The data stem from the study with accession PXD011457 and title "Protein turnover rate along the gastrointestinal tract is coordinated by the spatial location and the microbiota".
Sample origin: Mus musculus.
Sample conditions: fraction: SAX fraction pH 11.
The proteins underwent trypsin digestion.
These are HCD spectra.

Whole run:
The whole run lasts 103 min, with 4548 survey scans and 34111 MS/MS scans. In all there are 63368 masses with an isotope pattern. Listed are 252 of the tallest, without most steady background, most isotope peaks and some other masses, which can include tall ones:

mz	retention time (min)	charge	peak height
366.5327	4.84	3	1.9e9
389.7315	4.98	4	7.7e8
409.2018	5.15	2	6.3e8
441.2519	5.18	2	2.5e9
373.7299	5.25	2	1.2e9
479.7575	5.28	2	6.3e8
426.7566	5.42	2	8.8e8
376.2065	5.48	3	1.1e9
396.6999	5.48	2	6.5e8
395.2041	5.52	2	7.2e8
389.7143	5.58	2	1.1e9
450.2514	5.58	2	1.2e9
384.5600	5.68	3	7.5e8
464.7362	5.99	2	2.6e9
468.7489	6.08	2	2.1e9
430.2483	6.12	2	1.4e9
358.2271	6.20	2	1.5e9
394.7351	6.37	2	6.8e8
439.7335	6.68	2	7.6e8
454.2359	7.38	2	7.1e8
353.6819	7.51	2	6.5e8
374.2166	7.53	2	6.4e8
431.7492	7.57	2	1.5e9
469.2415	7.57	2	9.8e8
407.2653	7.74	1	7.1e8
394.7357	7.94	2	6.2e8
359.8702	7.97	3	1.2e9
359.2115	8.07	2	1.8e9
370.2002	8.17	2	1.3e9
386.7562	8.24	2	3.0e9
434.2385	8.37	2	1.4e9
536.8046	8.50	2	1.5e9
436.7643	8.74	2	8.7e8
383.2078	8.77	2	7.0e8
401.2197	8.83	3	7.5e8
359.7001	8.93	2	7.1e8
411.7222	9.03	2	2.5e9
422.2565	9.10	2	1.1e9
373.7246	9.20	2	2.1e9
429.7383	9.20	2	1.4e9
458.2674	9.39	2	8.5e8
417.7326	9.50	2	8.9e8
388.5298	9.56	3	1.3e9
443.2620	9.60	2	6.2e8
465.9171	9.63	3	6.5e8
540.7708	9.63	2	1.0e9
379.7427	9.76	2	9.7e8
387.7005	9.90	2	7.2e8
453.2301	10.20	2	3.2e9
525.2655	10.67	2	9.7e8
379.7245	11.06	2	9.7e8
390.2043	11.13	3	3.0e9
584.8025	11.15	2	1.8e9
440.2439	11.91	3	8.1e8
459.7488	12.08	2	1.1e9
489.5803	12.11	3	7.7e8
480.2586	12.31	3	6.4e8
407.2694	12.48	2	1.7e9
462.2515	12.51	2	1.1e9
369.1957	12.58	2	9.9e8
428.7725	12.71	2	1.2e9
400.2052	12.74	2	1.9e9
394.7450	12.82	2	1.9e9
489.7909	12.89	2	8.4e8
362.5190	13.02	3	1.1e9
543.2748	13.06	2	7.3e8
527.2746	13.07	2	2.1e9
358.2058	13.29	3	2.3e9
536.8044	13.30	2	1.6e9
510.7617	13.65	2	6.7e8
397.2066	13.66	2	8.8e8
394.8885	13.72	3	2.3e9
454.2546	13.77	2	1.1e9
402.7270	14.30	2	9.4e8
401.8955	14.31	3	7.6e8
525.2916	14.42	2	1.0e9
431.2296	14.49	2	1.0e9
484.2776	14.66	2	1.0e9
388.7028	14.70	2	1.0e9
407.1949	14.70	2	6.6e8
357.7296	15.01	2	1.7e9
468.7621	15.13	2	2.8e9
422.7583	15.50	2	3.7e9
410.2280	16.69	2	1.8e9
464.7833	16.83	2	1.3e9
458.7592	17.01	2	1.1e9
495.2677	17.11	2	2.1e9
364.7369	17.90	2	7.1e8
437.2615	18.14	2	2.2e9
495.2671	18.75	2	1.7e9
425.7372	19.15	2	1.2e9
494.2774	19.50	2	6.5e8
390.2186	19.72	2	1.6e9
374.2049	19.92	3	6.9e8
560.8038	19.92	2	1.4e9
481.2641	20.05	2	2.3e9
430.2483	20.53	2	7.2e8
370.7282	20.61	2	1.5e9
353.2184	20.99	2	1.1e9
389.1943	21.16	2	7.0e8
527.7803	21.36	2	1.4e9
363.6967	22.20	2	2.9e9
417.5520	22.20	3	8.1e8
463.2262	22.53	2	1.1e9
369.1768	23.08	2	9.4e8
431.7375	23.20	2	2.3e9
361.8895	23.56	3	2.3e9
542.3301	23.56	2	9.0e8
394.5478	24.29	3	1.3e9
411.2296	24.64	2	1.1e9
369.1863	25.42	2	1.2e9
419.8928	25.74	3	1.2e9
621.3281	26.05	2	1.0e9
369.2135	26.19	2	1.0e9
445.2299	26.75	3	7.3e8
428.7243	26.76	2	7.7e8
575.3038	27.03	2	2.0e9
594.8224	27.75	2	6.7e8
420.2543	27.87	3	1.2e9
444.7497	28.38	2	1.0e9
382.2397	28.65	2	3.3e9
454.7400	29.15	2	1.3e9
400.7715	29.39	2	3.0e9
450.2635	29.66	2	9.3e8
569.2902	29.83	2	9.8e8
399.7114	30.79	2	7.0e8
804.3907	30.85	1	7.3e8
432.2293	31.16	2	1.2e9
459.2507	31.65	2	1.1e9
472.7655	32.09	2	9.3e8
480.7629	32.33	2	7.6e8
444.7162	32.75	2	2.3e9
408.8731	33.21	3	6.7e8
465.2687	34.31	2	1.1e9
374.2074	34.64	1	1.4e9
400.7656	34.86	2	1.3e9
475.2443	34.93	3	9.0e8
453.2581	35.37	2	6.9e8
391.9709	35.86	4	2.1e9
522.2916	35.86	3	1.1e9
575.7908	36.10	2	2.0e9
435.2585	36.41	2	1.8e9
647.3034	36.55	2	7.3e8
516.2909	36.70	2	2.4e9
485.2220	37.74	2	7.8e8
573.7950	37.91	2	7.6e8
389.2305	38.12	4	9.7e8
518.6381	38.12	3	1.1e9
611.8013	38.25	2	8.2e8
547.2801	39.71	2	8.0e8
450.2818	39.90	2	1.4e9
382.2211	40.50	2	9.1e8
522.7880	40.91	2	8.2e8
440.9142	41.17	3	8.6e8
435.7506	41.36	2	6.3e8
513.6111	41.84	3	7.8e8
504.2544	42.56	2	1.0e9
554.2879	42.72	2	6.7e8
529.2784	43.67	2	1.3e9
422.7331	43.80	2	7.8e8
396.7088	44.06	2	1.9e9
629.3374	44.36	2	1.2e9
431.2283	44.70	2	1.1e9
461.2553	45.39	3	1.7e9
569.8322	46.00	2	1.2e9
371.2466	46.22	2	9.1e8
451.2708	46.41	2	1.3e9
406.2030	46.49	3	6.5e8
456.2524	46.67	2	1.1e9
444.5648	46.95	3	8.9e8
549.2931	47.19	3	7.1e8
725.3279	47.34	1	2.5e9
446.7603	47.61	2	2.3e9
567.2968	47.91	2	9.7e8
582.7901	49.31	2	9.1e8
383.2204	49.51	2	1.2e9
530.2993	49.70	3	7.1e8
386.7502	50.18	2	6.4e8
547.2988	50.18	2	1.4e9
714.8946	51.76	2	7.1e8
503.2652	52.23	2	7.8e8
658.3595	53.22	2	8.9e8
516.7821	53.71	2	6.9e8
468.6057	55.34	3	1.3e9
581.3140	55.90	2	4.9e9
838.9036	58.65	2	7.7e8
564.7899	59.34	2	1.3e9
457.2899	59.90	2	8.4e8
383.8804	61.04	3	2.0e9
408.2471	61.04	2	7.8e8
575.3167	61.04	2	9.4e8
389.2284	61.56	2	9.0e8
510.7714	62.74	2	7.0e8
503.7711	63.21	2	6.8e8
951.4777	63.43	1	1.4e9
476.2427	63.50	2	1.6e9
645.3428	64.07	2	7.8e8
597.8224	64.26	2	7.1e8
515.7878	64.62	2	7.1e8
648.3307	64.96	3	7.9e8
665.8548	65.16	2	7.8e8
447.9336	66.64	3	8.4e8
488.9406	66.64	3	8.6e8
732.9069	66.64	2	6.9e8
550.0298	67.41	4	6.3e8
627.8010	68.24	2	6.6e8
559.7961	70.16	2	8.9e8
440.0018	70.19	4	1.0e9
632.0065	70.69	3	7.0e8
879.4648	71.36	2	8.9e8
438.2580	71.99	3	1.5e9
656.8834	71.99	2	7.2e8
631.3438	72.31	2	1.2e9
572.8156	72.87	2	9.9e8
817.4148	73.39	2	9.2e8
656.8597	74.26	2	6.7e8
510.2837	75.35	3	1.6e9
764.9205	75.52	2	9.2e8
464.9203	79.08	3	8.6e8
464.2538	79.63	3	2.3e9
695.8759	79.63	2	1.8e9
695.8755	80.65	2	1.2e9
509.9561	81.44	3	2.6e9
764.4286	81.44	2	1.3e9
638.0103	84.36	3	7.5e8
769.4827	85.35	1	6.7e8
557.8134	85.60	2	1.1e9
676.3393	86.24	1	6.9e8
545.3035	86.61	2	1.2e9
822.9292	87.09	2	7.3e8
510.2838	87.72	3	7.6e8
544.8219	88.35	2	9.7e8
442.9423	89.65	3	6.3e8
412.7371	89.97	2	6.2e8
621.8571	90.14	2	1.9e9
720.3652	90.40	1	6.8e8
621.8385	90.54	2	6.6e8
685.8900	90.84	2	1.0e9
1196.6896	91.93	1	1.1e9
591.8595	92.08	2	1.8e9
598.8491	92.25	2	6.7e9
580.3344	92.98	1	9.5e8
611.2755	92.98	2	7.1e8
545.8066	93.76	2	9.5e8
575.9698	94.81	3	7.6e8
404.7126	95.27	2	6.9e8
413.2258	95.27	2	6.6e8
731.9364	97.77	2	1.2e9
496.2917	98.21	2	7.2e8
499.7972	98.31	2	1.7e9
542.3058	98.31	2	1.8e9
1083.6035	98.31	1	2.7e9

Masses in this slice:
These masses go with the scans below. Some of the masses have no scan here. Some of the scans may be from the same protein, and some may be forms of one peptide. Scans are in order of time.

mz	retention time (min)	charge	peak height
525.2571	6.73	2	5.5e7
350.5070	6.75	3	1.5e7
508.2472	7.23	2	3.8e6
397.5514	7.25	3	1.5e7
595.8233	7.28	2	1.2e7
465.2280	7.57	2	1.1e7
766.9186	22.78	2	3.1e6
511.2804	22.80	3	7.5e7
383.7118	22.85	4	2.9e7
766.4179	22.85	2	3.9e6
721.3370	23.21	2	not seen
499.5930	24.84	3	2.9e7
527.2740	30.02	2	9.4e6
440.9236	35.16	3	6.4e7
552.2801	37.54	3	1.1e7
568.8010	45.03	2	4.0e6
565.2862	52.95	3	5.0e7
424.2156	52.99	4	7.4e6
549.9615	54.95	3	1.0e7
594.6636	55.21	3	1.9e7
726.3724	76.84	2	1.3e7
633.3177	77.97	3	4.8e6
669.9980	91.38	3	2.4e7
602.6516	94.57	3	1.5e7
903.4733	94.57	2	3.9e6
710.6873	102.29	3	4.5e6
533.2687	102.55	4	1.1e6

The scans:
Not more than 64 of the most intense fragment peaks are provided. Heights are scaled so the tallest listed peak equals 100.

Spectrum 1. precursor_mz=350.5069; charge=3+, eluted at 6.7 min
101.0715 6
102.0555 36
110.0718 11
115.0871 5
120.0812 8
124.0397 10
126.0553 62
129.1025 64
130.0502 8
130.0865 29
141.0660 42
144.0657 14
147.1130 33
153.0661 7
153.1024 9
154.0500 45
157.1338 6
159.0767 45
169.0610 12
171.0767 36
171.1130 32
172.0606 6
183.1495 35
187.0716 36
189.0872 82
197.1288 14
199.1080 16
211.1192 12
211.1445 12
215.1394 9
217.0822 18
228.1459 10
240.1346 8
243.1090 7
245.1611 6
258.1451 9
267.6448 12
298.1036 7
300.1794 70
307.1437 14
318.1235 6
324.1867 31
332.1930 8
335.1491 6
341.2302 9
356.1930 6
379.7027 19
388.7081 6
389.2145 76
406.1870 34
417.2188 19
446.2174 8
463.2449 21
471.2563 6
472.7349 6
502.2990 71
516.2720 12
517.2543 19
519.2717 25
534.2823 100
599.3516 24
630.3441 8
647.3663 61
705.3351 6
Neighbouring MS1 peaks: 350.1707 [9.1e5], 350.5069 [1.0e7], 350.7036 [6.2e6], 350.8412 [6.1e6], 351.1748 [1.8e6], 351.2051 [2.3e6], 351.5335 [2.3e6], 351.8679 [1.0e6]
First choice: SEGEIARC(cam)K
P(correct): 0.99
Other candidates: none found
Explained peaks: 102.0555 = immonium E, 129.1025 = y1-H2O, 130.0865 = y1-NH3, 147.1130 = y1, 189.0872 = a2, 217.0822 = b2, 267.6448 = y4²⁺, 307.1437 = y2, 324.1867 = y5²⁺, 341.2302 = internal IAR, 379.7027 = y6-H2O²⁺, 388.7081 = y6²⁺, 417.2188 = y7²⁺, 446.2174 = y3-NH3, 463.2449 = y3, 472.7349 = y8-H2O²⁺, 516.2720 = y4-H2O, 517.2543 = y4-NH3, 534.2823 = y4, 630.3441 = y5-NH3, 647.3663 = y5

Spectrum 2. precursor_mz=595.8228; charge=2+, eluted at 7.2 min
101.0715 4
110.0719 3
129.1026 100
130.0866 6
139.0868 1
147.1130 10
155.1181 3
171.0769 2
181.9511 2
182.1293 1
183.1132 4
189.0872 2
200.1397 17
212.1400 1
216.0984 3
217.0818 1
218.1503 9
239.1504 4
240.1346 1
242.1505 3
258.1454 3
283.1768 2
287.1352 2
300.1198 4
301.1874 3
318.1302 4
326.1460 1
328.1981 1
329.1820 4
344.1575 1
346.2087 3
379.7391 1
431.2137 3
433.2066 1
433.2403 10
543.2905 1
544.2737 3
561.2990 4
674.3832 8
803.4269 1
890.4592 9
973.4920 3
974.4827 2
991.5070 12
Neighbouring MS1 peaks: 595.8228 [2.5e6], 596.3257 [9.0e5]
First choice: AKTSEIQSQAK
P(correct): 0.99
Other candidates: none found
Explained peaks: 101.0715 = immonium Q, 129.1026 = y1-H2O, 130.0866 = y1-NH3, 147.1130 = y1, 171.0769 = internal TS-H2O, 182.1293 = b2-H2O, 183.1132 = b2-NH3, 189.0872 = internal TS, 200.1397 = b2, 216.0984 = internal QS, 217.0818 = internal SE, 218.1503 = y2, 242.1505 = internal IQ, 283.1768 = b3-H2O, 287.1352 = internal SQA, 300.1198 = internal TSE-H2O, 301.1874 = b3, 318.1302 = internal TSE, 326.1460 = internal QSQ-H2O, 328.1981 = y3-H2O, 329.1820 = y3-NH3, 344.1575 = internal QSQ, 346.2087 = y3, 431.2137 = internal TSEI, 433.2403 = y4, 543.2905 = y5-H2O, 544.2737 = y5-NH3, 561.2990 = y5, 674.3832 = y6, 803.4269 = y7, 890.4592 = y8, 973.4920 = b9, 974.4827 = y9-NH3, 991.5070 = y9

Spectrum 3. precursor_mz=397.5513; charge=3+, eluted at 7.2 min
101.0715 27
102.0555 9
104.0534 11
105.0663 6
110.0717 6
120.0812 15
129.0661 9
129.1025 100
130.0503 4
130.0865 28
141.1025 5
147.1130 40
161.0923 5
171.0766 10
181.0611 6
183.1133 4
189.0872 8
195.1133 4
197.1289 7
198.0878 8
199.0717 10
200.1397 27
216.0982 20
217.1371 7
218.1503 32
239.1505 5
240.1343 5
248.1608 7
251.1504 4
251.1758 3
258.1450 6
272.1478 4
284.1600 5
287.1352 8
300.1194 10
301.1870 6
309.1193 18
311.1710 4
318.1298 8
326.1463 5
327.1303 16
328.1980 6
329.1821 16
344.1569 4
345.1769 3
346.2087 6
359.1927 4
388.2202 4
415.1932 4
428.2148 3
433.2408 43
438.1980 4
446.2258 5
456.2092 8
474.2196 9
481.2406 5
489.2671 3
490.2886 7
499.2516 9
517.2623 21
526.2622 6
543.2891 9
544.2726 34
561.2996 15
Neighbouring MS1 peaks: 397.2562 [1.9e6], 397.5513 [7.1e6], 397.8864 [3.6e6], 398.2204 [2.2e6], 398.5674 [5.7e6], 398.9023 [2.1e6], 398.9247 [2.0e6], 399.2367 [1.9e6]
Same neutral mass as scan 2, in a different charge state and at about the same time. The peaks in common include that scan's b2, b3, y1, y2, y3, y4 and y5.
First choice: AKTSEIQSQAK
P(correct): 0.99
Other candidates: none found
Explained peaks: 101.0715 = immonium Q, 102.0555 = immonium E, 129.1025 = y1-H2O, 130.0865 = y1-NH3, 147.1130 = y1, 161.0923 = internal TS-CO, 171.0766 = internal TS-H2O, 183.1133 = b2-NH3, 189.0872 = internal TS, 198.0878 = internal QS-H2O, 200.1397 = b2, 216.0982 = internal QS, 218.1503 = y2, 272.1478 = y5-H2O²⁺, 284.1600 = b3-NH3, 287.1352 = internal SQA, 300.1194 = internal TSE-H2O, 301.1870 = b3, 318.1298 = internal TSE, 326.1463 = internal QSQ-H2O, 328.1980 = y3-H2O, 329.1821 = y3-NH3, 344.1569 = internal QSQ, 346.2087 = y3, 388.2202 = b4, 415.1932 = internal QSQA, 433.2408 = y4, 446.2258 = internal KTSE, 489.2671 = a5, 499.2516 = b5-H2O, 517.2623 = b5, 543.2891 = y5-H2O, 544.2726 = y5-NH3, 561.2996 = y5

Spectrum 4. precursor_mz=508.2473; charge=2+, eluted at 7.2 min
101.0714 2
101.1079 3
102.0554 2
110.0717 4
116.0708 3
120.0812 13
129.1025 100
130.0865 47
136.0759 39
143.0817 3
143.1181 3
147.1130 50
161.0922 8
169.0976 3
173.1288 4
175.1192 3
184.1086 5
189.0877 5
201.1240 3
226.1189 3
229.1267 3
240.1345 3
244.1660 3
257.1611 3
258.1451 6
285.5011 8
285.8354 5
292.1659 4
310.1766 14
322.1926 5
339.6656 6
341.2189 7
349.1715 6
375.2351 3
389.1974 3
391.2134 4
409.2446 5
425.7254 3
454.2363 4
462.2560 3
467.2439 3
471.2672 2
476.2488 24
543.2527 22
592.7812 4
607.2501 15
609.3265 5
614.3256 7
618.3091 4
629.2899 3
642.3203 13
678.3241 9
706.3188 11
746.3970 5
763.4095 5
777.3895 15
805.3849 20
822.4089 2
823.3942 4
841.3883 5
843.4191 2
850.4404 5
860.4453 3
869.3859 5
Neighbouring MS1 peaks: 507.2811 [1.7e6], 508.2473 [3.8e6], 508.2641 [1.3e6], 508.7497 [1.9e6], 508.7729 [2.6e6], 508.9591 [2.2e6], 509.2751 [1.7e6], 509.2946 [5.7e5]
First choice: TSM(ox)RDVYK
P(correct): 0.99
Other candidates: none found
Explained peaks: 101.1079 = immonium K, 129.1025 = y1-H2O, 130.0865 = y1-NH3, 136.0759 = immonium Y, 147.1130 = y1, 161.0922 = a2, 189.0877 = b2, 292.1659 = y2-H2O, 310.1766 = y2, 409.2446 = y3, 476.2488 = p-CH4SO²⁺, 543.2527 = b5-CH4SO, 607.2501 = b5, 642.3203 = b6-CH4SO, 678.3241 = a6, 706.3188 = b6, 763.4095 = y6-CH4SO, 805.3849 = b7-CH4SO, 841.3883 = a7, 850.4404 = y7-CH4SO, 869.3859 = b7

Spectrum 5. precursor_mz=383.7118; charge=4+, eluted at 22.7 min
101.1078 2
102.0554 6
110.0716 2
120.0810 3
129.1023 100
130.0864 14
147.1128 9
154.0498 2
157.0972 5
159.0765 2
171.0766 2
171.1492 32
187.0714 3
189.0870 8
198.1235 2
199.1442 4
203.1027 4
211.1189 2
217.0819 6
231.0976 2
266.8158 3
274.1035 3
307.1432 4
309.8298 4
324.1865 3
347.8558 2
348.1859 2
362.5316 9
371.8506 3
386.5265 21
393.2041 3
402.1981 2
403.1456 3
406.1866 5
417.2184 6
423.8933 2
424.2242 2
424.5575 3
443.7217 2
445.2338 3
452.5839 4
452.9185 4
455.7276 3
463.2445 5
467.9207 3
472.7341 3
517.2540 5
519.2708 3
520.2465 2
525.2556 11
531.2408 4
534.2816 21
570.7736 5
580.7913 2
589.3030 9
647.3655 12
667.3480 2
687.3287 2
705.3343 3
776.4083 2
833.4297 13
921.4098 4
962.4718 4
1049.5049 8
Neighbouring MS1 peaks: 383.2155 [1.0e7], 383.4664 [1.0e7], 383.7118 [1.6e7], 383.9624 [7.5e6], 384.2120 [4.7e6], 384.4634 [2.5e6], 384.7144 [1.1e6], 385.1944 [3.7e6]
Relative to scan 1, the neutral mass is about 482.32 Da heavier. Shared peaks include scan 1's y1, y2, y3, y4, y5, y5²⁺ and y7²⁺.
First choice: VVGVKSEGEIARC(cam)K
P(correct): 0.99
Other candidates: none found
Explained peaks: 101.1078 = immonium K, 102.0554 = immonium E, 129.1023 = y1-H2O, 130.0864 = y1-NH3, 147.1128 = y1, 157.0972 = internal VG, 159.0765 = internal EG-CO, 171.1492 = a2, 187.0714 = internal EG, 189.0870 = internal SE-CO, 199.1442 = b2, 217.0819 = internal SE, 274.1035 = internal SEG, 307.1432 = y2, 324.1865 = y5²⁺, 393.2041 = y10³⁺, 402.1981 = internal KSEG, 403.1456 = internal SEGE, 417.2184 = y7²⁺, 445.2338 = y12³⁺, 463.2445 = y3, 472.7341 = y8-H2O²⁺, 517.2540 = y4-NH3, 525.2556 = y9²⁺, 534.2816 = y4, 580.7913 = y10-NH3²⁺, 589.3030 = y10²⁺, 647.3655 = y5, 667.3480 = y12²⁺, 776.4083 = y6, 833.4297 = y7, 962.4718 = y8, 1049.5049 = y9

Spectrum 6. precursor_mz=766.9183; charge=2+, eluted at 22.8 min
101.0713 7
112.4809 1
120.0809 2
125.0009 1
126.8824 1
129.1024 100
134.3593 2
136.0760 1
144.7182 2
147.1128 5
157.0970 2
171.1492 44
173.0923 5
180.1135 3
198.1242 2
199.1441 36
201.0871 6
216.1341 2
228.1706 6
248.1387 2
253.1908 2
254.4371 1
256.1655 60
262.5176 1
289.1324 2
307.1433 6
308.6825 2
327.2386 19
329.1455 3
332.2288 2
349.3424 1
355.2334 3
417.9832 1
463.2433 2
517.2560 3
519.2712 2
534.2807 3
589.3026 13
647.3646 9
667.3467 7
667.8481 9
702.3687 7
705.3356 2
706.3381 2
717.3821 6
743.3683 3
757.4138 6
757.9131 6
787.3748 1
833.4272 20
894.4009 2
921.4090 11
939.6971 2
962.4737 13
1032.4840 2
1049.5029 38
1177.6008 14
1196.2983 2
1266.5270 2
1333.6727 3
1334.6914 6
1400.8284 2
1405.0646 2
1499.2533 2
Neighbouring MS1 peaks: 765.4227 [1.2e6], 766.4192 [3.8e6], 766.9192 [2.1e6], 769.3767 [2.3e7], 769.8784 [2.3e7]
First choice: VVGVKSEGEIARC(cam)K selected as M+1
P(correct): 0.99
Other candidates: none found
Explained peaks: 129.1024 = y1-H2O, 147.1128 = y1, 157.0970 = internal VG, 171.1492 = a2, 198.1242 = internal KS-H2O, 199.1441 = b2, 216.1341 = internal KS, 228.1706 = a3, 256.1655 = b3, 289.1324 = y2-H2O, 307.1433 = y2, 327.2386 = a4, 355.2334 = b4, 463.2433 = y3, 517.2560 = y4-NH3, 534.2807 = y4, 589.3026 = y10²⁺, 647.3646 = y5, 667.3467 = y12²⁺, 667.8481 = y12²⁺+i, 757.4138 = p-H2O²⁺, 757.9131 = p-H2O²⁺+i, 833.4272 = y7, 962.4737 = y8, 1032.4840 = y9-NH3, 1049.5029 = y9, 1177.6008 = y10

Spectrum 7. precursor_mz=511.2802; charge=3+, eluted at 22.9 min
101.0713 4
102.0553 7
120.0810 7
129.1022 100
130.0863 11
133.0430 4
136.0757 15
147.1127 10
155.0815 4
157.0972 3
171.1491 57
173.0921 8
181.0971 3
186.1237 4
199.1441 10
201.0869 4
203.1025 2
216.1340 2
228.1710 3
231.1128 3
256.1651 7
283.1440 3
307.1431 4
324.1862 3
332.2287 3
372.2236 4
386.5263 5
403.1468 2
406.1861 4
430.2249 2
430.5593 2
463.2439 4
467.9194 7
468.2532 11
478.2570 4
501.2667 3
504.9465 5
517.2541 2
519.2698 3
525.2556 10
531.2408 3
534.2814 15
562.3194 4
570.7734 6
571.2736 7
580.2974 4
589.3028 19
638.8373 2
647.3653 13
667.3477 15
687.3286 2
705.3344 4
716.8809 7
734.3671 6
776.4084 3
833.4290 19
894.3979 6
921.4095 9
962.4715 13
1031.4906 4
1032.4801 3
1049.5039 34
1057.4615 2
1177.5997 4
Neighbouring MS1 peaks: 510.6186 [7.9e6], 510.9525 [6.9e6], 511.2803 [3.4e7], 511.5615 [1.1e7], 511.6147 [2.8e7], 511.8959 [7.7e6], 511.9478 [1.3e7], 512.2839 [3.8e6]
The same neutral mass as scan 5, in a different charge state and at about the same time. Recurring here: that scan's y5²⁺, y6, y7, y8, y9, y9²⁺, y10²⁺ and y12²⁺.
First choice: VVGVKSEGEIARC(cam)K
P(correct): 0.99
Other candidates: none found
Explained peaks: 102.0553 = immonium E, 129.1022 = y1-H2O, 130.0863 = y1-NH3, 133.0430 = immonium C(cam), 147.1127 = y1, 157.0972 = internal VG, 171.1491 = a2, 199.1441 = b2, 216.1340 = internal KS, 228.1710 = a3, 256.1651 = b3, 307.1431 = y2, 324.1862 = y5²⁺, 372.2236 = internal GVKS, 403.1468 = internal SEGE, 463.2439 = y3, 478.2570 = y13³⁺, 517.2541 = y4-NH3, 525.2556 = y9²⁺, 534.2814 = y4, 580.2974 = y10-H2O²⁺, 589.3028 = y10²⁺, 638.8373 = y11²⁺, 647.3653 = y5, 667.3477 = y12²⁺, 716.8809 = y13²⁺, 776.4084 = y6, 833.4290 = y7, 962.4715 = y8, 1031.4906 = y9-H2O, 1032.4801 = y9-NH3, 1049.5039 = y9, 1177.5997 = y10

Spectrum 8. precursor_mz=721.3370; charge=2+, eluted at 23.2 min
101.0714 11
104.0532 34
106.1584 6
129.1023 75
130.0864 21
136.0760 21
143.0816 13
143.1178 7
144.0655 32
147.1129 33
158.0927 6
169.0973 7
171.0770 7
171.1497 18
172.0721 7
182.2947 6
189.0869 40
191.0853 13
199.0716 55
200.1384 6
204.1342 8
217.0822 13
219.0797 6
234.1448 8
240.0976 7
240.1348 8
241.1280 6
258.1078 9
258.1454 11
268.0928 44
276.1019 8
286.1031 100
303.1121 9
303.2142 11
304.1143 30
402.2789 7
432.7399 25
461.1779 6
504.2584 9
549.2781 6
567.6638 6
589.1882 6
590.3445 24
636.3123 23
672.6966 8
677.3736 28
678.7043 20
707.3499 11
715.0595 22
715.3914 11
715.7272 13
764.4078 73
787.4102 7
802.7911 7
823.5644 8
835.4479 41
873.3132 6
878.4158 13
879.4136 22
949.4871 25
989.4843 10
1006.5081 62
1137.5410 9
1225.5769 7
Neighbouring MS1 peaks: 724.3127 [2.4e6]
First choice: DTSMGNASSGMVRK selected as M+1
P(correct): 0.99
Other candidates: none found
Explained peaks: 104.0532 = immonium M, 129.1023 = y1-H2O, 130.0864 = y1-NH3, 147.1129 = y1, 172.0721 = internal GN, 189.0869 = a2, 191.0853 = internal SM-CO, 199.0716 = b2-H2O, 217.0822 = b2, 219.0797 = internal SM, 276.1019 = internal SMG, 286.1031 = b3-H2O, 303.1121 = internal MGN, 303.2142 = y2, 304.1143 = b3, 402.2789 = y3, 589.1882 = b6-NH3, 590.3445 = y5, 677.3736 = y6, 764.4078 = y7, 835.4479 = y8, 949.4871 = y9, 989.4843 = y10-NH3, 1006.5081 = y10, 1137.5410 = y11

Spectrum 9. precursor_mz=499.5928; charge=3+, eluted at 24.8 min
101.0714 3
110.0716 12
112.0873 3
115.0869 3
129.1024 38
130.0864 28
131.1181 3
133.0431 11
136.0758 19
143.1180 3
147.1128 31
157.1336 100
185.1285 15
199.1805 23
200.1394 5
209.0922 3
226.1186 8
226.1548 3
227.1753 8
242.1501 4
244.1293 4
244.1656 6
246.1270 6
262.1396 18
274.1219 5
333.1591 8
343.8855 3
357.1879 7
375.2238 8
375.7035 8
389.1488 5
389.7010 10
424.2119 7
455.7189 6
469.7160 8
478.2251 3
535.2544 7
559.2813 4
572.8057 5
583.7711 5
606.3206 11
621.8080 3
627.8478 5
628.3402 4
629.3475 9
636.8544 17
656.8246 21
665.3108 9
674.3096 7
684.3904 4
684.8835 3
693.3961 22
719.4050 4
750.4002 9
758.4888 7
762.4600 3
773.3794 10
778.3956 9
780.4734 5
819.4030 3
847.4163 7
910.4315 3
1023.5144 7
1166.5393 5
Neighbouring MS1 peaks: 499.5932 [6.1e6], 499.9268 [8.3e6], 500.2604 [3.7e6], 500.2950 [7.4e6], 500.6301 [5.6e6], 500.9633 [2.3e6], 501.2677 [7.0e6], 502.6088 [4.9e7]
First choice: AIAERHGNLC(cam)LDK
P(correct): 0.99
Other candidates: none found
Explained peaks: 110.0716 = immonium H, 112.0873 = immonium R-NH3, 129.1024 = y1-H2O, 130.0864 = y1-NH3, 133.0431 = immonium C(cam), 147.1128 = y1, 157.1336 = a2, 185.1285 = b2, 244.1293 = y2-H2O, 262.1396 = y2, 357.1879 = internal AER, 375.2238 = y3, 389.1488 = internal C(cam)LD, 535.2544 = y4, 656.8246 = y11²⁺, 819.4030 = y7

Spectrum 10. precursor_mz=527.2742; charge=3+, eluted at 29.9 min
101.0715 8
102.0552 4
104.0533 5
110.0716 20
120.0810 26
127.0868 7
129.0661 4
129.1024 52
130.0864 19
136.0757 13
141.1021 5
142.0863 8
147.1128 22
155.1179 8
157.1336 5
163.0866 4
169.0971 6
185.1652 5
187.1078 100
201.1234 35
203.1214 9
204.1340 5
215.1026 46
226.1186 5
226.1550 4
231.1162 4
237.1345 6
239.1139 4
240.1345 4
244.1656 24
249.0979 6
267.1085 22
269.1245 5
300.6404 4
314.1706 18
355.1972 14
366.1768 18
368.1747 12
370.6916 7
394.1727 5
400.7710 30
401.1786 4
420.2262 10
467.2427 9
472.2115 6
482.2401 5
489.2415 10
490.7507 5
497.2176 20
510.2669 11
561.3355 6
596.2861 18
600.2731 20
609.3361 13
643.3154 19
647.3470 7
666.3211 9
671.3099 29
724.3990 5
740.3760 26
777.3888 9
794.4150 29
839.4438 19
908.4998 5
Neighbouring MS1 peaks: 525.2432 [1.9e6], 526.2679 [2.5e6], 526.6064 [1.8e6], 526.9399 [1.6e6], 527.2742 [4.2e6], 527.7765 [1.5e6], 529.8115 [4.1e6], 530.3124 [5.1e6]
First choice: ERDAQAIFERSQK selected as M+2
P(correct): 0.99
Other candidates: none found
Explained peaks: 101.0715 = immonium Q, 102.0552 = a1, 120.0810 = immonium F, 129.1024 = y1-H2O, 130.0864 = y1-NH3, 147.1128 = y1, 269.1245 = b2-NH3, 300.6404 = b5²⁺, 401.1786 = b3, 472.2115 = b4, 600.2731 = b5, 643.3154 = b11-H2O²⁺, 647.3470 = y5, 671.3099 = b6, 777.3888 = y6-NH3, 794.4150 = y6

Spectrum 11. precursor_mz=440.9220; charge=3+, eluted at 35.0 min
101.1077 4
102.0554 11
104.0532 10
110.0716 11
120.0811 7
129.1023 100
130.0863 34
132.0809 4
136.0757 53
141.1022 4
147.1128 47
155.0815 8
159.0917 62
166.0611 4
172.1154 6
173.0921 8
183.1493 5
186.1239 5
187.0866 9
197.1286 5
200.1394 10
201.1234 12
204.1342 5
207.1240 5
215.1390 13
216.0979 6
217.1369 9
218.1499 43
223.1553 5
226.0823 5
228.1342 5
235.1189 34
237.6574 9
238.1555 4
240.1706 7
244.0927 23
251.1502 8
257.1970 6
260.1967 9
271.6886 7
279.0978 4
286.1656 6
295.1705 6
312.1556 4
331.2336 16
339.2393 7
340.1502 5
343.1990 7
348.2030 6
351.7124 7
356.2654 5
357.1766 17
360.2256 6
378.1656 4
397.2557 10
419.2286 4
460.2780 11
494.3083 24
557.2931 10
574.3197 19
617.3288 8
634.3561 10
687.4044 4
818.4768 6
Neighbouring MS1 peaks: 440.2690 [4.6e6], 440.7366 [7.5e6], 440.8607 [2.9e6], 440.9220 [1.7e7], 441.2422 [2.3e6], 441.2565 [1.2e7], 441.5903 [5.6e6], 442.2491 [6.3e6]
First choice: KKVYDLNEIAK
P(correct): 0.99
Other candidates: none found
Explained peaks: 101.1077 = a1, 102.0554 = immonium E, 129.1023 = b2²⁺, 130.0863 = y1-NH3, 136.0757 = immonium Y, 147.1128 = y1, 200.1394 = y2-H2O, 201.1234 = y2-NH3, 216.0979 = internal NE-CO, 218.1499 = y2, 226.0823 = internal NE-H2O, 228.1342 = internal LN, 240.1706 = b2-NH3, 244.0927 = internal NE, 257.1970 = b2, 279.0978 = internal YD, 331.2336 = y3, 339.2393 = b3-NH3, 356.2654 = b3, 357.1766 = internal LNE, 378.1656 = internal VYD, 460.2780 = y4, 557.2931 = y5-NH3, 574.3197 = y5, 617.3288 = b5-NH3, 634.3561 = b5, 687.4044 = y6

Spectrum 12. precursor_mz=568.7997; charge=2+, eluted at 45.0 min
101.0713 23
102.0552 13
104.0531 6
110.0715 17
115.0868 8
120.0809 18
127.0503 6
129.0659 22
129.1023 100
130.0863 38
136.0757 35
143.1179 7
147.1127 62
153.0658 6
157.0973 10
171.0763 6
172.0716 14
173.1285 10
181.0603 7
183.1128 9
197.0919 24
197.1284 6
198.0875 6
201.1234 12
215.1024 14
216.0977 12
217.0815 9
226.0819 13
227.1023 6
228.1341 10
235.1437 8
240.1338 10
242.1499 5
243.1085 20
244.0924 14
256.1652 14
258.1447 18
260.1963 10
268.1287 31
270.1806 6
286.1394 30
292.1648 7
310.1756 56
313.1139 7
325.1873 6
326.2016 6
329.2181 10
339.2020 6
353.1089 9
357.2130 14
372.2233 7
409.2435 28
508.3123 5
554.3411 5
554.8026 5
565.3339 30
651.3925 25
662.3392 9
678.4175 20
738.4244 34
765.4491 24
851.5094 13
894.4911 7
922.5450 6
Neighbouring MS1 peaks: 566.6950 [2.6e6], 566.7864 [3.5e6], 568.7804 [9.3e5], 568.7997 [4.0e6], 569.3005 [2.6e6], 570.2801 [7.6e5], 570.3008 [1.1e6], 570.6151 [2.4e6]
First choice: AGNESLGVVYK
P(correct): 0.99
Other candidates: none found
Explained peaks: 101.0713 = a2, 102.0552 = immonium E, 129.0659 = b2, 129.1023 = y1-H2O, 130.0863 = y1-NH3, 136.0757 = immonium Y, 147.1127 = y1, 226.0819 = b3-NH3, 240.1338 = internal SLG-H2O, 243.1085 = b3, 256.1652 = internal GVV, 258.1447 = internal SLG, 270.1806 = internal LGV, 292.1648 = y2-H2O, 310.1756 = y2, 357.2130 = internal SLGV, 409.2435 = y3, 508.3123 = y4, 565.3339 = y5, 678.4175 = y6, 765.4491 = y7, 894.4911 = y8

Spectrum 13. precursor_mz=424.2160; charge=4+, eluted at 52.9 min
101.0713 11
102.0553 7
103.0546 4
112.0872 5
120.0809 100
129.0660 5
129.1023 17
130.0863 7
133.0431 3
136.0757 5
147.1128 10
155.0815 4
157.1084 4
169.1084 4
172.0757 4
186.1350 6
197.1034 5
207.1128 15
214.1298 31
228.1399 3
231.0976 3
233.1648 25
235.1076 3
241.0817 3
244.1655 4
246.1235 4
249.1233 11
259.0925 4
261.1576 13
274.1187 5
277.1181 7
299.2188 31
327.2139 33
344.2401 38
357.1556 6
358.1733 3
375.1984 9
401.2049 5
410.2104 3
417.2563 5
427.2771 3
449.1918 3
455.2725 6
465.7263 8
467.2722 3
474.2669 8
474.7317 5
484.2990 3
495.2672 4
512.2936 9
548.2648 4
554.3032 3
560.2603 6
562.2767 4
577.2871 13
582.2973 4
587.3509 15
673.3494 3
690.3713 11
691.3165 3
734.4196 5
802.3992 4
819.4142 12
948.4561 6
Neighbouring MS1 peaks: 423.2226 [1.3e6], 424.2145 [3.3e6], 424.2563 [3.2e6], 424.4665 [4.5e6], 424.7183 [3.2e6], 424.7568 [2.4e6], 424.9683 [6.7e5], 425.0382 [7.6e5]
First choice: RGLQGSFEELC(cam)RNK
P(correct): 0.99
Other candidates: none found
Explained peaks: 101.0713 = immonium Q, 102.0553 = immonium E, 112.0872 = immonium R-NH3, 120.0809 = immonium F, 129.1023 = y1-H2O, 130.0863 = y1-NH3, 133.0431 = immonium C(cam), 147.1128 = y1, 186.1350 = a2, 197.1034 = b2-NH3, 207.1128 = internal SF-CO, 214.1298 = b2, 228.1399 = b4²⁺, 231.0976 = internal EE-CO, 235.1076 = internal SF, 241.0817 = internal EE-H2O, 249.1233 = internal FE-CO, 259.0925 = internal EE, 261.1576 = y2, 277.1181 = internal FE, 299.2188 = a3, 327.2139 = b3, 401.2049 = y6-H2O²⁺, 410.2104 = y6²⁺, 417.2563 = y3, 427.2771 = a4, 455.2725 = b4, 465.7263 = y7-H2O²⁺, 474.7317 = y7²⁺, 484.2990 = a5, 495.2672 = b5-NH3, 512.2936 = b5, 548.2648 = y8²⁺, 560.2603 = y4-NH3, 577.2871 = y4, 582.2973 = b6-NH3, 673.3494 = y5-NH3, 690.3713 = y5, 819.4142 = y6, 948.4561 = y7
Likely also present: LFLVNNK, charge 2, m/z 424.26; its peaks: 375.1984 = y3, 474.2669 = y4, 587.3509 = b5, 734.4196 = y6

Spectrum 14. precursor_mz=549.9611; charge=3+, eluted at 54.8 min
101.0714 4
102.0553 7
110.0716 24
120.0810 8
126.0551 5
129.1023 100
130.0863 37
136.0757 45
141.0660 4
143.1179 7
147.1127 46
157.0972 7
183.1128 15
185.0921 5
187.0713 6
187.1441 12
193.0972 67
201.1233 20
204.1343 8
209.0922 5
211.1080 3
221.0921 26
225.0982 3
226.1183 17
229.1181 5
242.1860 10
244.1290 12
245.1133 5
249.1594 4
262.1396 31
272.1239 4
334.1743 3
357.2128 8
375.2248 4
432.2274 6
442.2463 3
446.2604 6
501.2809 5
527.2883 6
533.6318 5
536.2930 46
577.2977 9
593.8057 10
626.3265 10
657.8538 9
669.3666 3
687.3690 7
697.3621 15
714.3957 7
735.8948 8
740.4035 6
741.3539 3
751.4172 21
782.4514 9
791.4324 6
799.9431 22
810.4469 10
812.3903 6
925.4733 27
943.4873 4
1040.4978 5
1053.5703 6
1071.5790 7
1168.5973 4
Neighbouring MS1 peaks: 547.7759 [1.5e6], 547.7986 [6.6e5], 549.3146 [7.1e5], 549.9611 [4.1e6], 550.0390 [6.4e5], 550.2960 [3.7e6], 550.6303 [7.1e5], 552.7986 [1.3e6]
First choice: GYLKDPARTAEALDK
P(correct): 0.99
Other candidates: none found
Explained peaks: 102.0553 = immonium E, 129.1023 = y1-H2O, 130.0863 = y1-NH3, 136.0757 = immonium Y, 147.1127 = y1, 193.0972 = a2, 201.1233 = internal LD-CO, 221.0921 = b2, 229.1181 = internal LD, 242.1860 = internal LK, 244.1290 = y2-H2O, 245.1133 = y2-NH3, 262.1396 = y2, 272.1239 = internal AEA, 334.1743 = b3, 357.2128 = y3-H2O, 375.2248 = y3, 442.2463 = b8-H2O²⁺, 446.2604 = y4, 527.2883 = y10-H2O²⁺, 536.2930 = y10²⁺, 577.2977 = b5, 593.8057 = y11²⁺, 626.3265 = internal PARTAE, 657.8538 = y12²⁺, 714.3957 = y13²⁺, 1053.5703 = y10-H2O, 1071.5790 = y10, 1168.5973 = y11-H2O

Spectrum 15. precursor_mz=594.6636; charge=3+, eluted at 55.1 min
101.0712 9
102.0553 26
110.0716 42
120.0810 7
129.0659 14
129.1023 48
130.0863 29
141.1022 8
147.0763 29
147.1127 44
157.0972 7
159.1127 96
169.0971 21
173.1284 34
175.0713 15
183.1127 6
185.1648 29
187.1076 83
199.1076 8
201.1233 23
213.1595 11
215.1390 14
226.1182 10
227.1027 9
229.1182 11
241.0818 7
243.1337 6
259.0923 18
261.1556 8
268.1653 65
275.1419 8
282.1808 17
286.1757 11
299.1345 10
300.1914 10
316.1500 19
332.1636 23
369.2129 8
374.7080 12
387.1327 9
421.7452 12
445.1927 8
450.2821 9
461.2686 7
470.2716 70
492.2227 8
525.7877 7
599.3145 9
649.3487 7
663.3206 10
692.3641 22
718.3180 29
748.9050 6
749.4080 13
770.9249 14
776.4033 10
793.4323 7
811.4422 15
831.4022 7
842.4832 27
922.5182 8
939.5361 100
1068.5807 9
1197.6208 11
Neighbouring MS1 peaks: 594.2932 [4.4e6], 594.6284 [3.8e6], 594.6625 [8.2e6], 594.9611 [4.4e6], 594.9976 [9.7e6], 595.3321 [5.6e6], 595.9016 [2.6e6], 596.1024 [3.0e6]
First choice: VSVISVEEPPQRSAGVK
P(correct): 0.99
Other candidates: none found
Explained peaks: 101.0712 = immonium Q, 102.0553 = immonium E, 129.0659 = internal AG, 129.1023 = y1-H2O, 130.0863 = y1-NH3, 147.1127 = y1, 157.0972 = internal GV, 159.1127 = a2, 169.0971 = b2-H2O, 173.1284 = internal IS-CO, 183.1127 = internal IS-H2O, 185.1648 = internal VI-CO, 187.1076 = b2, 199.1076 = internal EP-CO, 201.1233 = internal IS, 213.1595 = internal VI, 226.1182 = internal PQ, 227.1027 = internal EP, 229.1182 = internal VE, 241.0818 = internal EE-H2O, 259.0923 = internal EE, 268.1653 = b3-H2O, 282.1808 = internal SVI-H2O, 286.1757 = b3, 300.1914 = internal SVI, 316.1500 = internal SVE, 421.7452 = y8²⁺, 445.1927 = internal SVEE, 461.2686 = y5, 470.2716 = y9²⁺, 525.7877 = y10-H2O²⁺, 599.3145 = y11²⁺, 692.3641 = y13²⁺, 748.9050 = y14²⁺, 842.4832 = y8, 922.5182 = y9-NH3, 939.5361 = y9, 1068.5807 = y10, 1197.6208 = y11

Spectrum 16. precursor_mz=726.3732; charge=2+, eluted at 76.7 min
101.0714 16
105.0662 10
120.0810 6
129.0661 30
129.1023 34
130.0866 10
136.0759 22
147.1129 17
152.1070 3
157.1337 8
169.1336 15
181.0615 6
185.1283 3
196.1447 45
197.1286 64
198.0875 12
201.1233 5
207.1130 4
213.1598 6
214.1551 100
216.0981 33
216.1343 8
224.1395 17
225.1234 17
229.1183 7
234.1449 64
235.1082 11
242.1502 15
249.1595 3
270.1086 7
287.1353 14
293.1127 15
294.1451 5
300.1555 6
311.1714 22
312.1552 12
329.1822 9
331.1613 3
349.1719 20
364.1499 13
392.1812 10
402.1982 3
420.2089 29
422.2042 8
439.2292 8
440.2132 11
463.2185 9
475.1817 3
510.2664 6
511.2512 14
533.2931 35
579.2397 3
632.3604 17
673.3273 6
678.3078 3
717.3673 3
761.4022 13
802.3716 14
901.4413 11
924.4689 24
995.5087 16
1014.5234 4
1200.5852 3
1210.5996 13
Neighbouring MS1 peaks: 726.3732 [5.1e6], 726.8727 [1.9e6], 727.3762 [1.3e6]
First choice: QISQAYEVLADSK
P(correct): 0.99
Other candidates: none found
Explained peaks: 101.0714 = a1, 129.1023 = y1-H2O, 130.0866 = y1-NH3, 136.0759 = immonium Y, 147.1129 = y1, 157.1337 = internal LA-CO, 185.1283 = internal LA, 198.0875 = internal SQ-H2O, 201.1233 = internal IS, 207.1130 = internal AY-CO, 213.1598 = internal VL, 214.1551 = a2, 216.0981 = internal SQ, 216.1343 = y2-H2O, 224.1395 = b2-H2O, 225.1234 = b2-NH3, 229.1183 = internal EV, 234.1449 = y2, 235.1082 = internal AY, 242.1502 = b2, 287.1353 = internal SQA, 293.1127 = internal YE, 300.1555 = internal LAD, 311.1714 = b3-H2O, 312.1552 = b3-NH3, 329.1822 = b3, 331.1613 = y3-H2O, 349.1719 = y3, 364.1499 = internal AYE, 392.1812 = internal YEV, 402.1982 = y4-H2O, 420.2089 = y4, 439.2292 = b4-H2O, 440.2132 = b4-NH3, 463.2185 = internal AYEV, 510.2664 = b5-H2O, 511.2512 = b5-NH3, 533.2931 = y5, 632.3604 = y6, 673.3273 = b6-H2O, 717.3673 = p-H2O²⁺, 761.4022 = y7, 802.3716 = b7-H2O, 901.4413 = b8-H2O, 924.4689 = y8, 995.5087 = y9, 1014.5234 = b9-H2O, 1200.5852 = b11-H2O, 1210.5996 = y11

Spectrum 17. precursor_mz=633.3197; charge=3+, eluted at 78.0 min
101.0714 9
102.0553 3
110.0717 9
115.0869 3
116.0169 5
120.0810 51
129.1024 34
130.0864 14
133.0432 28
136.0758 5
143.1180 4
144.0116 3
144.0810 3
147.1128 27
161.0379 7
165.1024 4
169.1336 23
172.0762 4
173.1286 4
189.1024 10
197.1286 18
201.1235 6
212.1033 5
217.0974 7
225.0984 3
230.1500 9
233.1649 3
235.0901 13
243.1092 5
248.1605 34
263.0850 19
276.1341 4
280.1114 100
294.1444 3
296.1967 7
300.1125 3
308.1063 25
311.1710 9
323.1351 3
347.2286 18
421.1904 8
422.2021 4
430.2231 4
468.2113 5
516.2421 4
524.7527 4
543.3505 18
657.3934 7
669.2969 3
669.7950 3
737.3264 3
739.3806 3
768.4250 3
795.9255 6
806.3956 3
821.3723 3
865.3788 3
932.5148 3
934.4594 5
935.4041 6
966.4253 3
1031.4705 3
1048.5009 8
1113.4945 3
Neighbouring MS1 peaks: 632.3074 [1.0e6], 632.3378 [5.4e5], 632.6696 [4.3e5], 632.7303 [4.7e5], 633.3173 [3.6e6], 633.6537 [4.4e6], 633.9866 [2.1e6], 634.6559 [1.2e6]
First choice: C(cam)FIC(cam)RQTFQNPVVTK
P(correct): 0.99
Other candidates: none found
Explained peaks: 101.0714 = immonium Q, 120.0810 = immonium F, 129.1024 = y1-H2O, 130.0864 = y1-NH3, 133.0432 = a1, 147.1128 = y1, 169.1336 = internal PV-CO, 173.1286 = internal VT-CO, 197.1286 = internal PV, 201.1235 = internal VT, 212.1033 = internal NP, 230.1500 = y2-H2O, 243.1092 = internal QN, 248.1605 = y2, 276.1341 = internal FQ, 280.1114 = a2, 296.1967 = internal PVV, 308.1063 = b2, 311.1710 = internal NPV, 347.2286 = y3, 421.1904 = b3, 430.2231 = internal IC(cam)R, 543.3505 = y5, 657.3934 = y6, 669.2969 = b10-H2O²⁺, 669.7950 = b10-NH3²⁺, 737.3264 = b5, 739.3806 = y12²⁺, 768.4250 = y7-NH3, 795.9255 = y13²⁺, 865.3788 = b6, 932.5148 = y8, 966.4253 = b7, 1113.4945 = b8

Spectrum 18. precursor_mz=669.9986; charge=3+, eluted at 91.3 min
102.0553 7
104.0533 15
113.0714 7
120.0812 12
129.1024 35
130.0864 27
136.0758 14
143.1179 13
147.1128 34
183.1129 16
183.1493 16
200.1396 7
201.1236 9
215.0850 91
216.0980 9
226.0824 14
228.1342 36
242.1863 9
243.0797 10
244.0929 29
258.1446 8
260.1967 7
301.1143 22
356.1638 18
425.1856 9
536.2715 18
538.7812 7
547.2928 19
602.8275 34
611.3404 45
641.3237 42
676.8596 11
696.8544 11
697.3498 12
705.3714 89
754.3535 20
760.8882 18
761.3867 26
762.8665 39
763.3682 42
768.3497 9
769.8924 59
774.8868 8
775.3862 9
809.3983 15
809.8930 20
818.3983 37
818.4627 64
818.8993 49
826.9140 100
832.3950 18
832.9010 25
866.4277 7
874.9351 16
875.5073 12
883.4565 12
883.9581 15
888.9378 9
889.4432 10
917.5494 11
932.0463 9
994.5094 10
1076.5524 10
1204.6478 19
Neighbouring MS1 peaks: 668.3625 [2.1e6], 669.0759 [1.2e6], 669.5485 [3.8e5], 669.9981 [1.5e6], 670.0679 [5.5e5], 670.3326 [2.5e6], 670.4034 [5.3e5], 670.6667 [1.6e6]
First choice: C(pyrocam)VLNEGMPIYRRPYEK
P(correct): 0.75
Other candidates: other (0.25)
Explained peaks: 102.0553 = immonium E, 104.0533 = immonium M, 129.1024 = y1-H2O, 130.0864 = y1-NH3, 136.0758 = immonium Y, 147.1128 = y1, 200.1396 = internal LN-CO, 215.0850 = a2, 216.0980 = internal NE-CO, 226.0824 = internal NE-H2O, 228.1342 = internal LN, 243.0797 = b2, 244.0929 = internal NE, 258.1446 = y2-H2O, 301.1143 = internal NEG, 356.1638 = b3, 536.2715 = y4, 602.8275 = y9-NH3²⁺, 611.3404 = y9²⁺, 676.8596 = y10²⁺, 696.8544 = y11-NH3²⁺, 697.3498 = y11-NH3²⁺+i, 705.3714 = y11²⁺, 760.8882 = y12-H2O²⁺, 761.3867 = y12-NH3²⁺, 769.8924 = y12²⁺, 818.3983 = y13-NH3²⁺, 818.8993 = y13-NH3²⁺+i, 826.9140 = y13²⁺, 874.9351 = y14-NH3²⁺, 883.4565 = y14²⁺, 883.9581 = y14²⁺+i, 994.5094 = y7-NH3, 1204.6478 = y9-NH3

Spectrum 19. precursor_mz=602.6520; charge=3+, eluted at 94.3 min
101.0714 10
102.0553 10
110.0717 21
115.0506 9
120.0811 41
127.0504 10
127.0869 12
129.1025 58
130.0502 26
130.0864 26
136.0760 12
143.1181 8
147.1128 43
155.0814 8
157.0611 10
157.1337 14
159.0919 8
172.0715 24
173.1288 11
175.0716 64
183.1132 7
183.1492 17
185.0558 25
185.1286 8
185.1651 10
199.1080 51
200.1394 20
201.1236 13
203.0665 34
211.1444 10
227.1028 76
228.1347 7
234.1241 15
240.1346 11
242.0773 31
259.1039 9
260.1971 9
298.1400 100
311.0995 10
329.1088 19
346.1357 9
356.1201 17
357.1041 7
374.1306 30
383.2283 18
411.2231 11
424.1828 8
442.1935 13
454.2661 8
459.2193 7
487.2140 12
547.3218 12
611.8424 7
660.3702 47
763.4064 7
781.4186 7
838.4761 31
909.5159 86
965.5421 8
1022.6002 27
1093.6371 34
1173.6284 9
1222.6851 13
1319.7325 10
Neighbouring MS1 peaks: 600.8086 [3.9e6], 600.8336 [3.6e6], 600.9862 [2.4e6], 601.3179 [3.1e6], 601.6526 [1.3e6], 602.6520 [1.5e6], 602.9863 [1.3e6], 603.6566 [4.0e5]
First choice: DSGNIPEAIASYRTALK
P(correct): 0.99
Other candidates: none found
Explained peaks: 102.0553 = immonium E, 129.1025 = y1-H2O, 130.0864 = y1-NH3, 136.0760 = immonium Y, 147.1128 = y1, 157.1337 = internal AI-CO, 172.0715 = internal GN, 175.0716 = a2, 183.1492 = internal IP-CO, 185.0558 = b2-H2O, 185.1286 = internal AI, 199.1080 = internal PE-CO, 200.1394 = internal NI-CO, 203.0665 = b2, 211.1444 = internal IP, 227.1028 = internal PE, 228.1347 = internal NI, 242.0773 = b3-H2O, 259.1039 = internal SGN, 260.1971 = y2, 298.1400 = internal PEA, 346.1357 = a4, 356.1201 = b4-H2O, 357.1041 = b4-NH3, 374.1306 = b4, 411.2231 = internal IPEA, 459.2193 = a5, 487.2140 = b5, 547.3218 = y10²⁺, 611.8424 = y11²⁺, 660.3702 = y12²⁺, 838.4761 = y7, 909.5159 = y8, 1022.6002 = y9, 1093.6371 = y10, 1222.6851 = y11, 1319.7325 = y12

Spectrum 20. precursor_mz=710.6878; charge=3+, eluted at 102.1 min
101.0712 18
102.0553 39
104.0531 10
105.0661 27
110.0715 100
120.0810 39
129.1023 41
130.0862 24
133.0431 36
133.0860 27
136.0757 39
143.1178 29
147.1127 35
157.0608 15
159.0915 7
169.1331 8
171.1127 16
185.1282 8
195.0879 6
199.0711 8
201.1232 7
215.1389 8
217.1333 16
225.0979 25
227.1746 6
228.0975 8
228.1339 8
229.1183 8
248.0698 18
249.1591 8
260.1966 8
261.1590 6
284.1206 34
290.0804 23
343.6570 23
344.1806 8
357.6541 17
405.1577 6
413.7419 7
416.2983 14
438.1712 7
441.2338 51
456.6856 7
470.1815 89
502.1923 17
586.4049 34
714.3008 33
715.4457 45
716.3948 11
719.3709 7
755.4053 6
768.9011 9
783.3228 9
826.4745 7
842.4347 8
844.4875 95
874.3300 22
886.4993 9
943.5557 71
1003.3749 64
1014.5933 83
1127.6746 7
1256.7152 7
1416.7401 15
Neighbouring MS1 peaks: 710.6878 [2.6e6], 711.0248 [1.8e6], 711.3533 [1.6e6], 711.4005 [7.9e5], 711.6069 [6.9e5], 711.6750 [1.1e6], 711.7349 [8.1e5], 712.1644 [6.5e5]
First choice: HSMNPFC(cam)EIAVEEAVRLK
P(correct): 0.99
Other candidates: none found
Explained peaks: 102.0553 = immonium E, 104.0531 = immonium M, 110.0715 = immonium H, 120.0810 = immonium F, 129.1023 = y1-H2O, 130.0862 = y1-NH3, 133.0431 = immonium C(cam), 143.1178 = internal AV-CO, 147.1127 = y1, 171.1127 = internal AV, 185.1282 = internal IA, 201.1232 = internal VE-CO, 225.0979 = b2, 229.1183 = internal VE, 260.1966 = y2, 284.1206 = b5²⁺, 290.0804 = internal C(cam)E, 357.6541 = b6²⁺, 405.1577 = internal PFC(cam), 413.7419 = y7-H2O²⁺, 416.2983 = y3, 470.1815 = b4, 502.1923 = b8²⁺, 586.4049 = y5, 714.3008 = b6, 715.4457 = y6, 826.4745 = y7-H2O, 844.4875 = y7, 874.3300 = b7, 943.5557 = y8, 1003.3749 = b8, 1014.5933 = y9, 1127.6746 = y10, 1256.7152 = y11, 1416.7401 = y12

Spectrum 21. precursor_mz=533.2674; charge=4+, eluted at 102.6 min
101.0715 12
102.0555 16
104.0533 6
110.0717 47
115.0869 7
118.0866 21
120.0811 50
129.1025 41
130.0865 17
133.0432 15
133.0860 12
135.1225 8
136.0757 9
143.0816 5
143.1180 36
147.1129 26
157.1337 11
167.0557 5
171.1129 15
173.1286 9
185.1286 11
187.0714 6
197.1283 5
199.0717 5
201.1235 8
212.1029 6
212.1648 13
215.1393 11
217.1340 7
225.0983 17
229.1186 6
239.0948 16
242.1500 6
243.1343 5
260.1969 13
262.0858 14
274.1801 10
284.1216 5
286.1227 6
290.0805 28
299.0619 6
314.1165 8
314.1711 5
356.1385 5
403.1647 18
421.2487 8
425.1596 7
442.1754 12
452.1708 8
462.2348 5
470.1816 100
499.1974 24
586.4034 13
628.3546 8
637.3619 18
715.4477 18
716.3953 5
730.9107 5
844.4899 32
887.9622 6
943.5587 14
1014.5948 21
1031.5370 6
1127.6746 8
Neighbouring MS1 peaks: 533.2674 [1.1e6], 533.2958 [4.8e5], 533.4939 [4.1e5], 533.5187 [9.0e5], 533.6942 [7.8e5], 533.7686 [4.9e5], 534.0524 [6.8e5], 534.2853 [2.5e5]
The same neutral mass as scan 20, in a different charge state and at about the same time. Shared peaks include that scan's y1, y2, y5, y6, y7, y8, y9 and y10.
First choice: HSMNPFC(cam)EIAVEEAVRLK
P(correct): 0.99
Other candidates: none found
Explained peaks: 102.0555 = immonium E, 104.0533 = immonium M, 110.0717 = immonium H, 120.0811 = immonium F, 129.1025 = y1-H2O, 130.0865 = y1-NH3, 133.0432 = immonium C(cam), 143.1180 = internal AV-CO, 147.1129 = y1, 157.1337 = internal IA-CO, 171.1129 = internal AV, 185.1286 = internal IA, 201.1235 = internal VE-CO, 212.1029 = internal NP, 215.1393 = internal EI-CO, 225.0983 = b2, 229.1186 = internal VE, 243.1343 = internal EI, 260.1969 = y2, 262.0858 = internal C(cam)E-CO, 284.1216 = b5²⁺, 290.0805 = internal C(cam)E, 314.1711 = internal EIA, 356.1385 = b3, 403.1647 = internal C(cam)EI, 452.1708 = b4-H2O, 470.1816 = b4, 586.4034 = y5, 715.4477 = y6, 844.4899 = y7, 887.9622 = y15²⁺, 943.5587 = y8, 1014.5948 = y9, 1127.6746 = y10

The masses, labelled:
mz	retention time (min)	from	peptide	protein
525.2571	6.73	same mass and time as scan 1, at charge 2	SEGEIARC(cam)K	Gdi2
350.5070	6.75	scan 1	SEGEIARC(cam)K	Gdi2
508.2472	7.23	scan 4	TSM(ox)RDVYK	Gdi2
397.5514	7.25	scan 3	AKTSEIQSQAK	Apoa2
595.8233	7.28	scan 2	AKTSEIQSQAK	Apoa2
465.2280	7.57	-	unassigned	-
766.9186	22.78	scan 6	VVGVKSEGEIARC(cam)K selected as M+1	Gdi2
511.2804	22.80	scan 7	VVGVKSEGEIARC(cam)K	Gdi2
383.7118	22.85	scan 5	VVGVKSEGEIARC(cam)K	Gdi2
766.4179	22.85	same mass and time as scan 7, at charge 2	VVGVKSEGEIARC(cam)K	Gdi2
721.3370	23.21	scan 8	DTSMGNASSGMVRK selected as M+1	Rnf113a2
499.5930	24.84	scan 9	AIAERHGNLC(cam)LDK	Ogt
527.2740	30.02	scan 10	ERDAQAIFERSQK selected as M+2	Rnf113a2
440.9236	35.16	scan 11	KKVYDLNEIAK	Ester hydrolase C11orf54 homolog (Q91V76)
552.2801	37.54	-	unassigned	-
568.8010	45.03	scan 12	AGNESLGVVYK	Rnf113a2
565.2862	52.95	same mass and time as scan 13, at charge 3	RGLQGSFEELC(cam)RNK	Acsl1
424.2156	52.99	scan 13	RGLQGSFEELC(cam)RNK	Acsl1
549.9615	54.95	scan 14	GYLKDPARTAEALDK	Acsl1
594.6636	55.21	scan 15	VSVISVEEPPQRSAGVK	Etfb
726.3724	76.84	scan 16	QISQAYEVLADSK	Dnaja1
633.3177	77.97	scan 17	C(cam)FIC(cam)RQTFQNPVVTK	Rnf113a2
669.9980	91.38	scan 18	C(pyrocam)VLNEGMPIYRRPYEK (uncertain)	Dnaja1, if the peptide is right
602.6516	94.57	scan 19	DSGNIPEAIASYRTALK	Ogt
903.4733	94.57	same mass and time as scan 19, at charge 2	DSGNIPEAIASYRTALK	Ogt
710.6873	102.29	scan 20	HSMNPFC(cam)EIAVEEAVRLK	Etfb
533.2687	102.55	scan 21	HSMNPFC(cam)EIAVEEAVRLK	Etfb

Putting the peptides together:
- Scans 1, 4, 5, 6 and 7: 3 peptides of Rab GDP dissociation inhibitor beta (Gdi2, Q61598). These scans cover residues 166-173 and 265-278 of its 445 residues.
- Scans 8, 10, 12 and 17: 4 peptides of RING finger protein 113A (Rnf113a2, Q9D7A3). These scans cover residues 91-101, 127-139, 167-180 and 262-276 of its 345 residues.
- Scans 9 and 19: 2 peptides of UDP-N-acetylglucosamine--peptide N-acetylglucosaminyltransferase 110 kDa subunit (Ogt, Q8CGY8). These scans cover residues 441-457 and 522-534 of its 1046 residues.
- Scans 13 and 14: 2 peptides of Long-chain-fatty-acid--CoA ligase 1 (Acsl1, P41216). These scans cover residues 519-533 and 616-629 of its 699 residues.
- Scans 15, 20 and 21: 2 peptides of Electron transfer flavoprotein subunit beta (Etfb, Q9DCW4). These scans cover residues 36-53 and 222-238 of its 255 residues.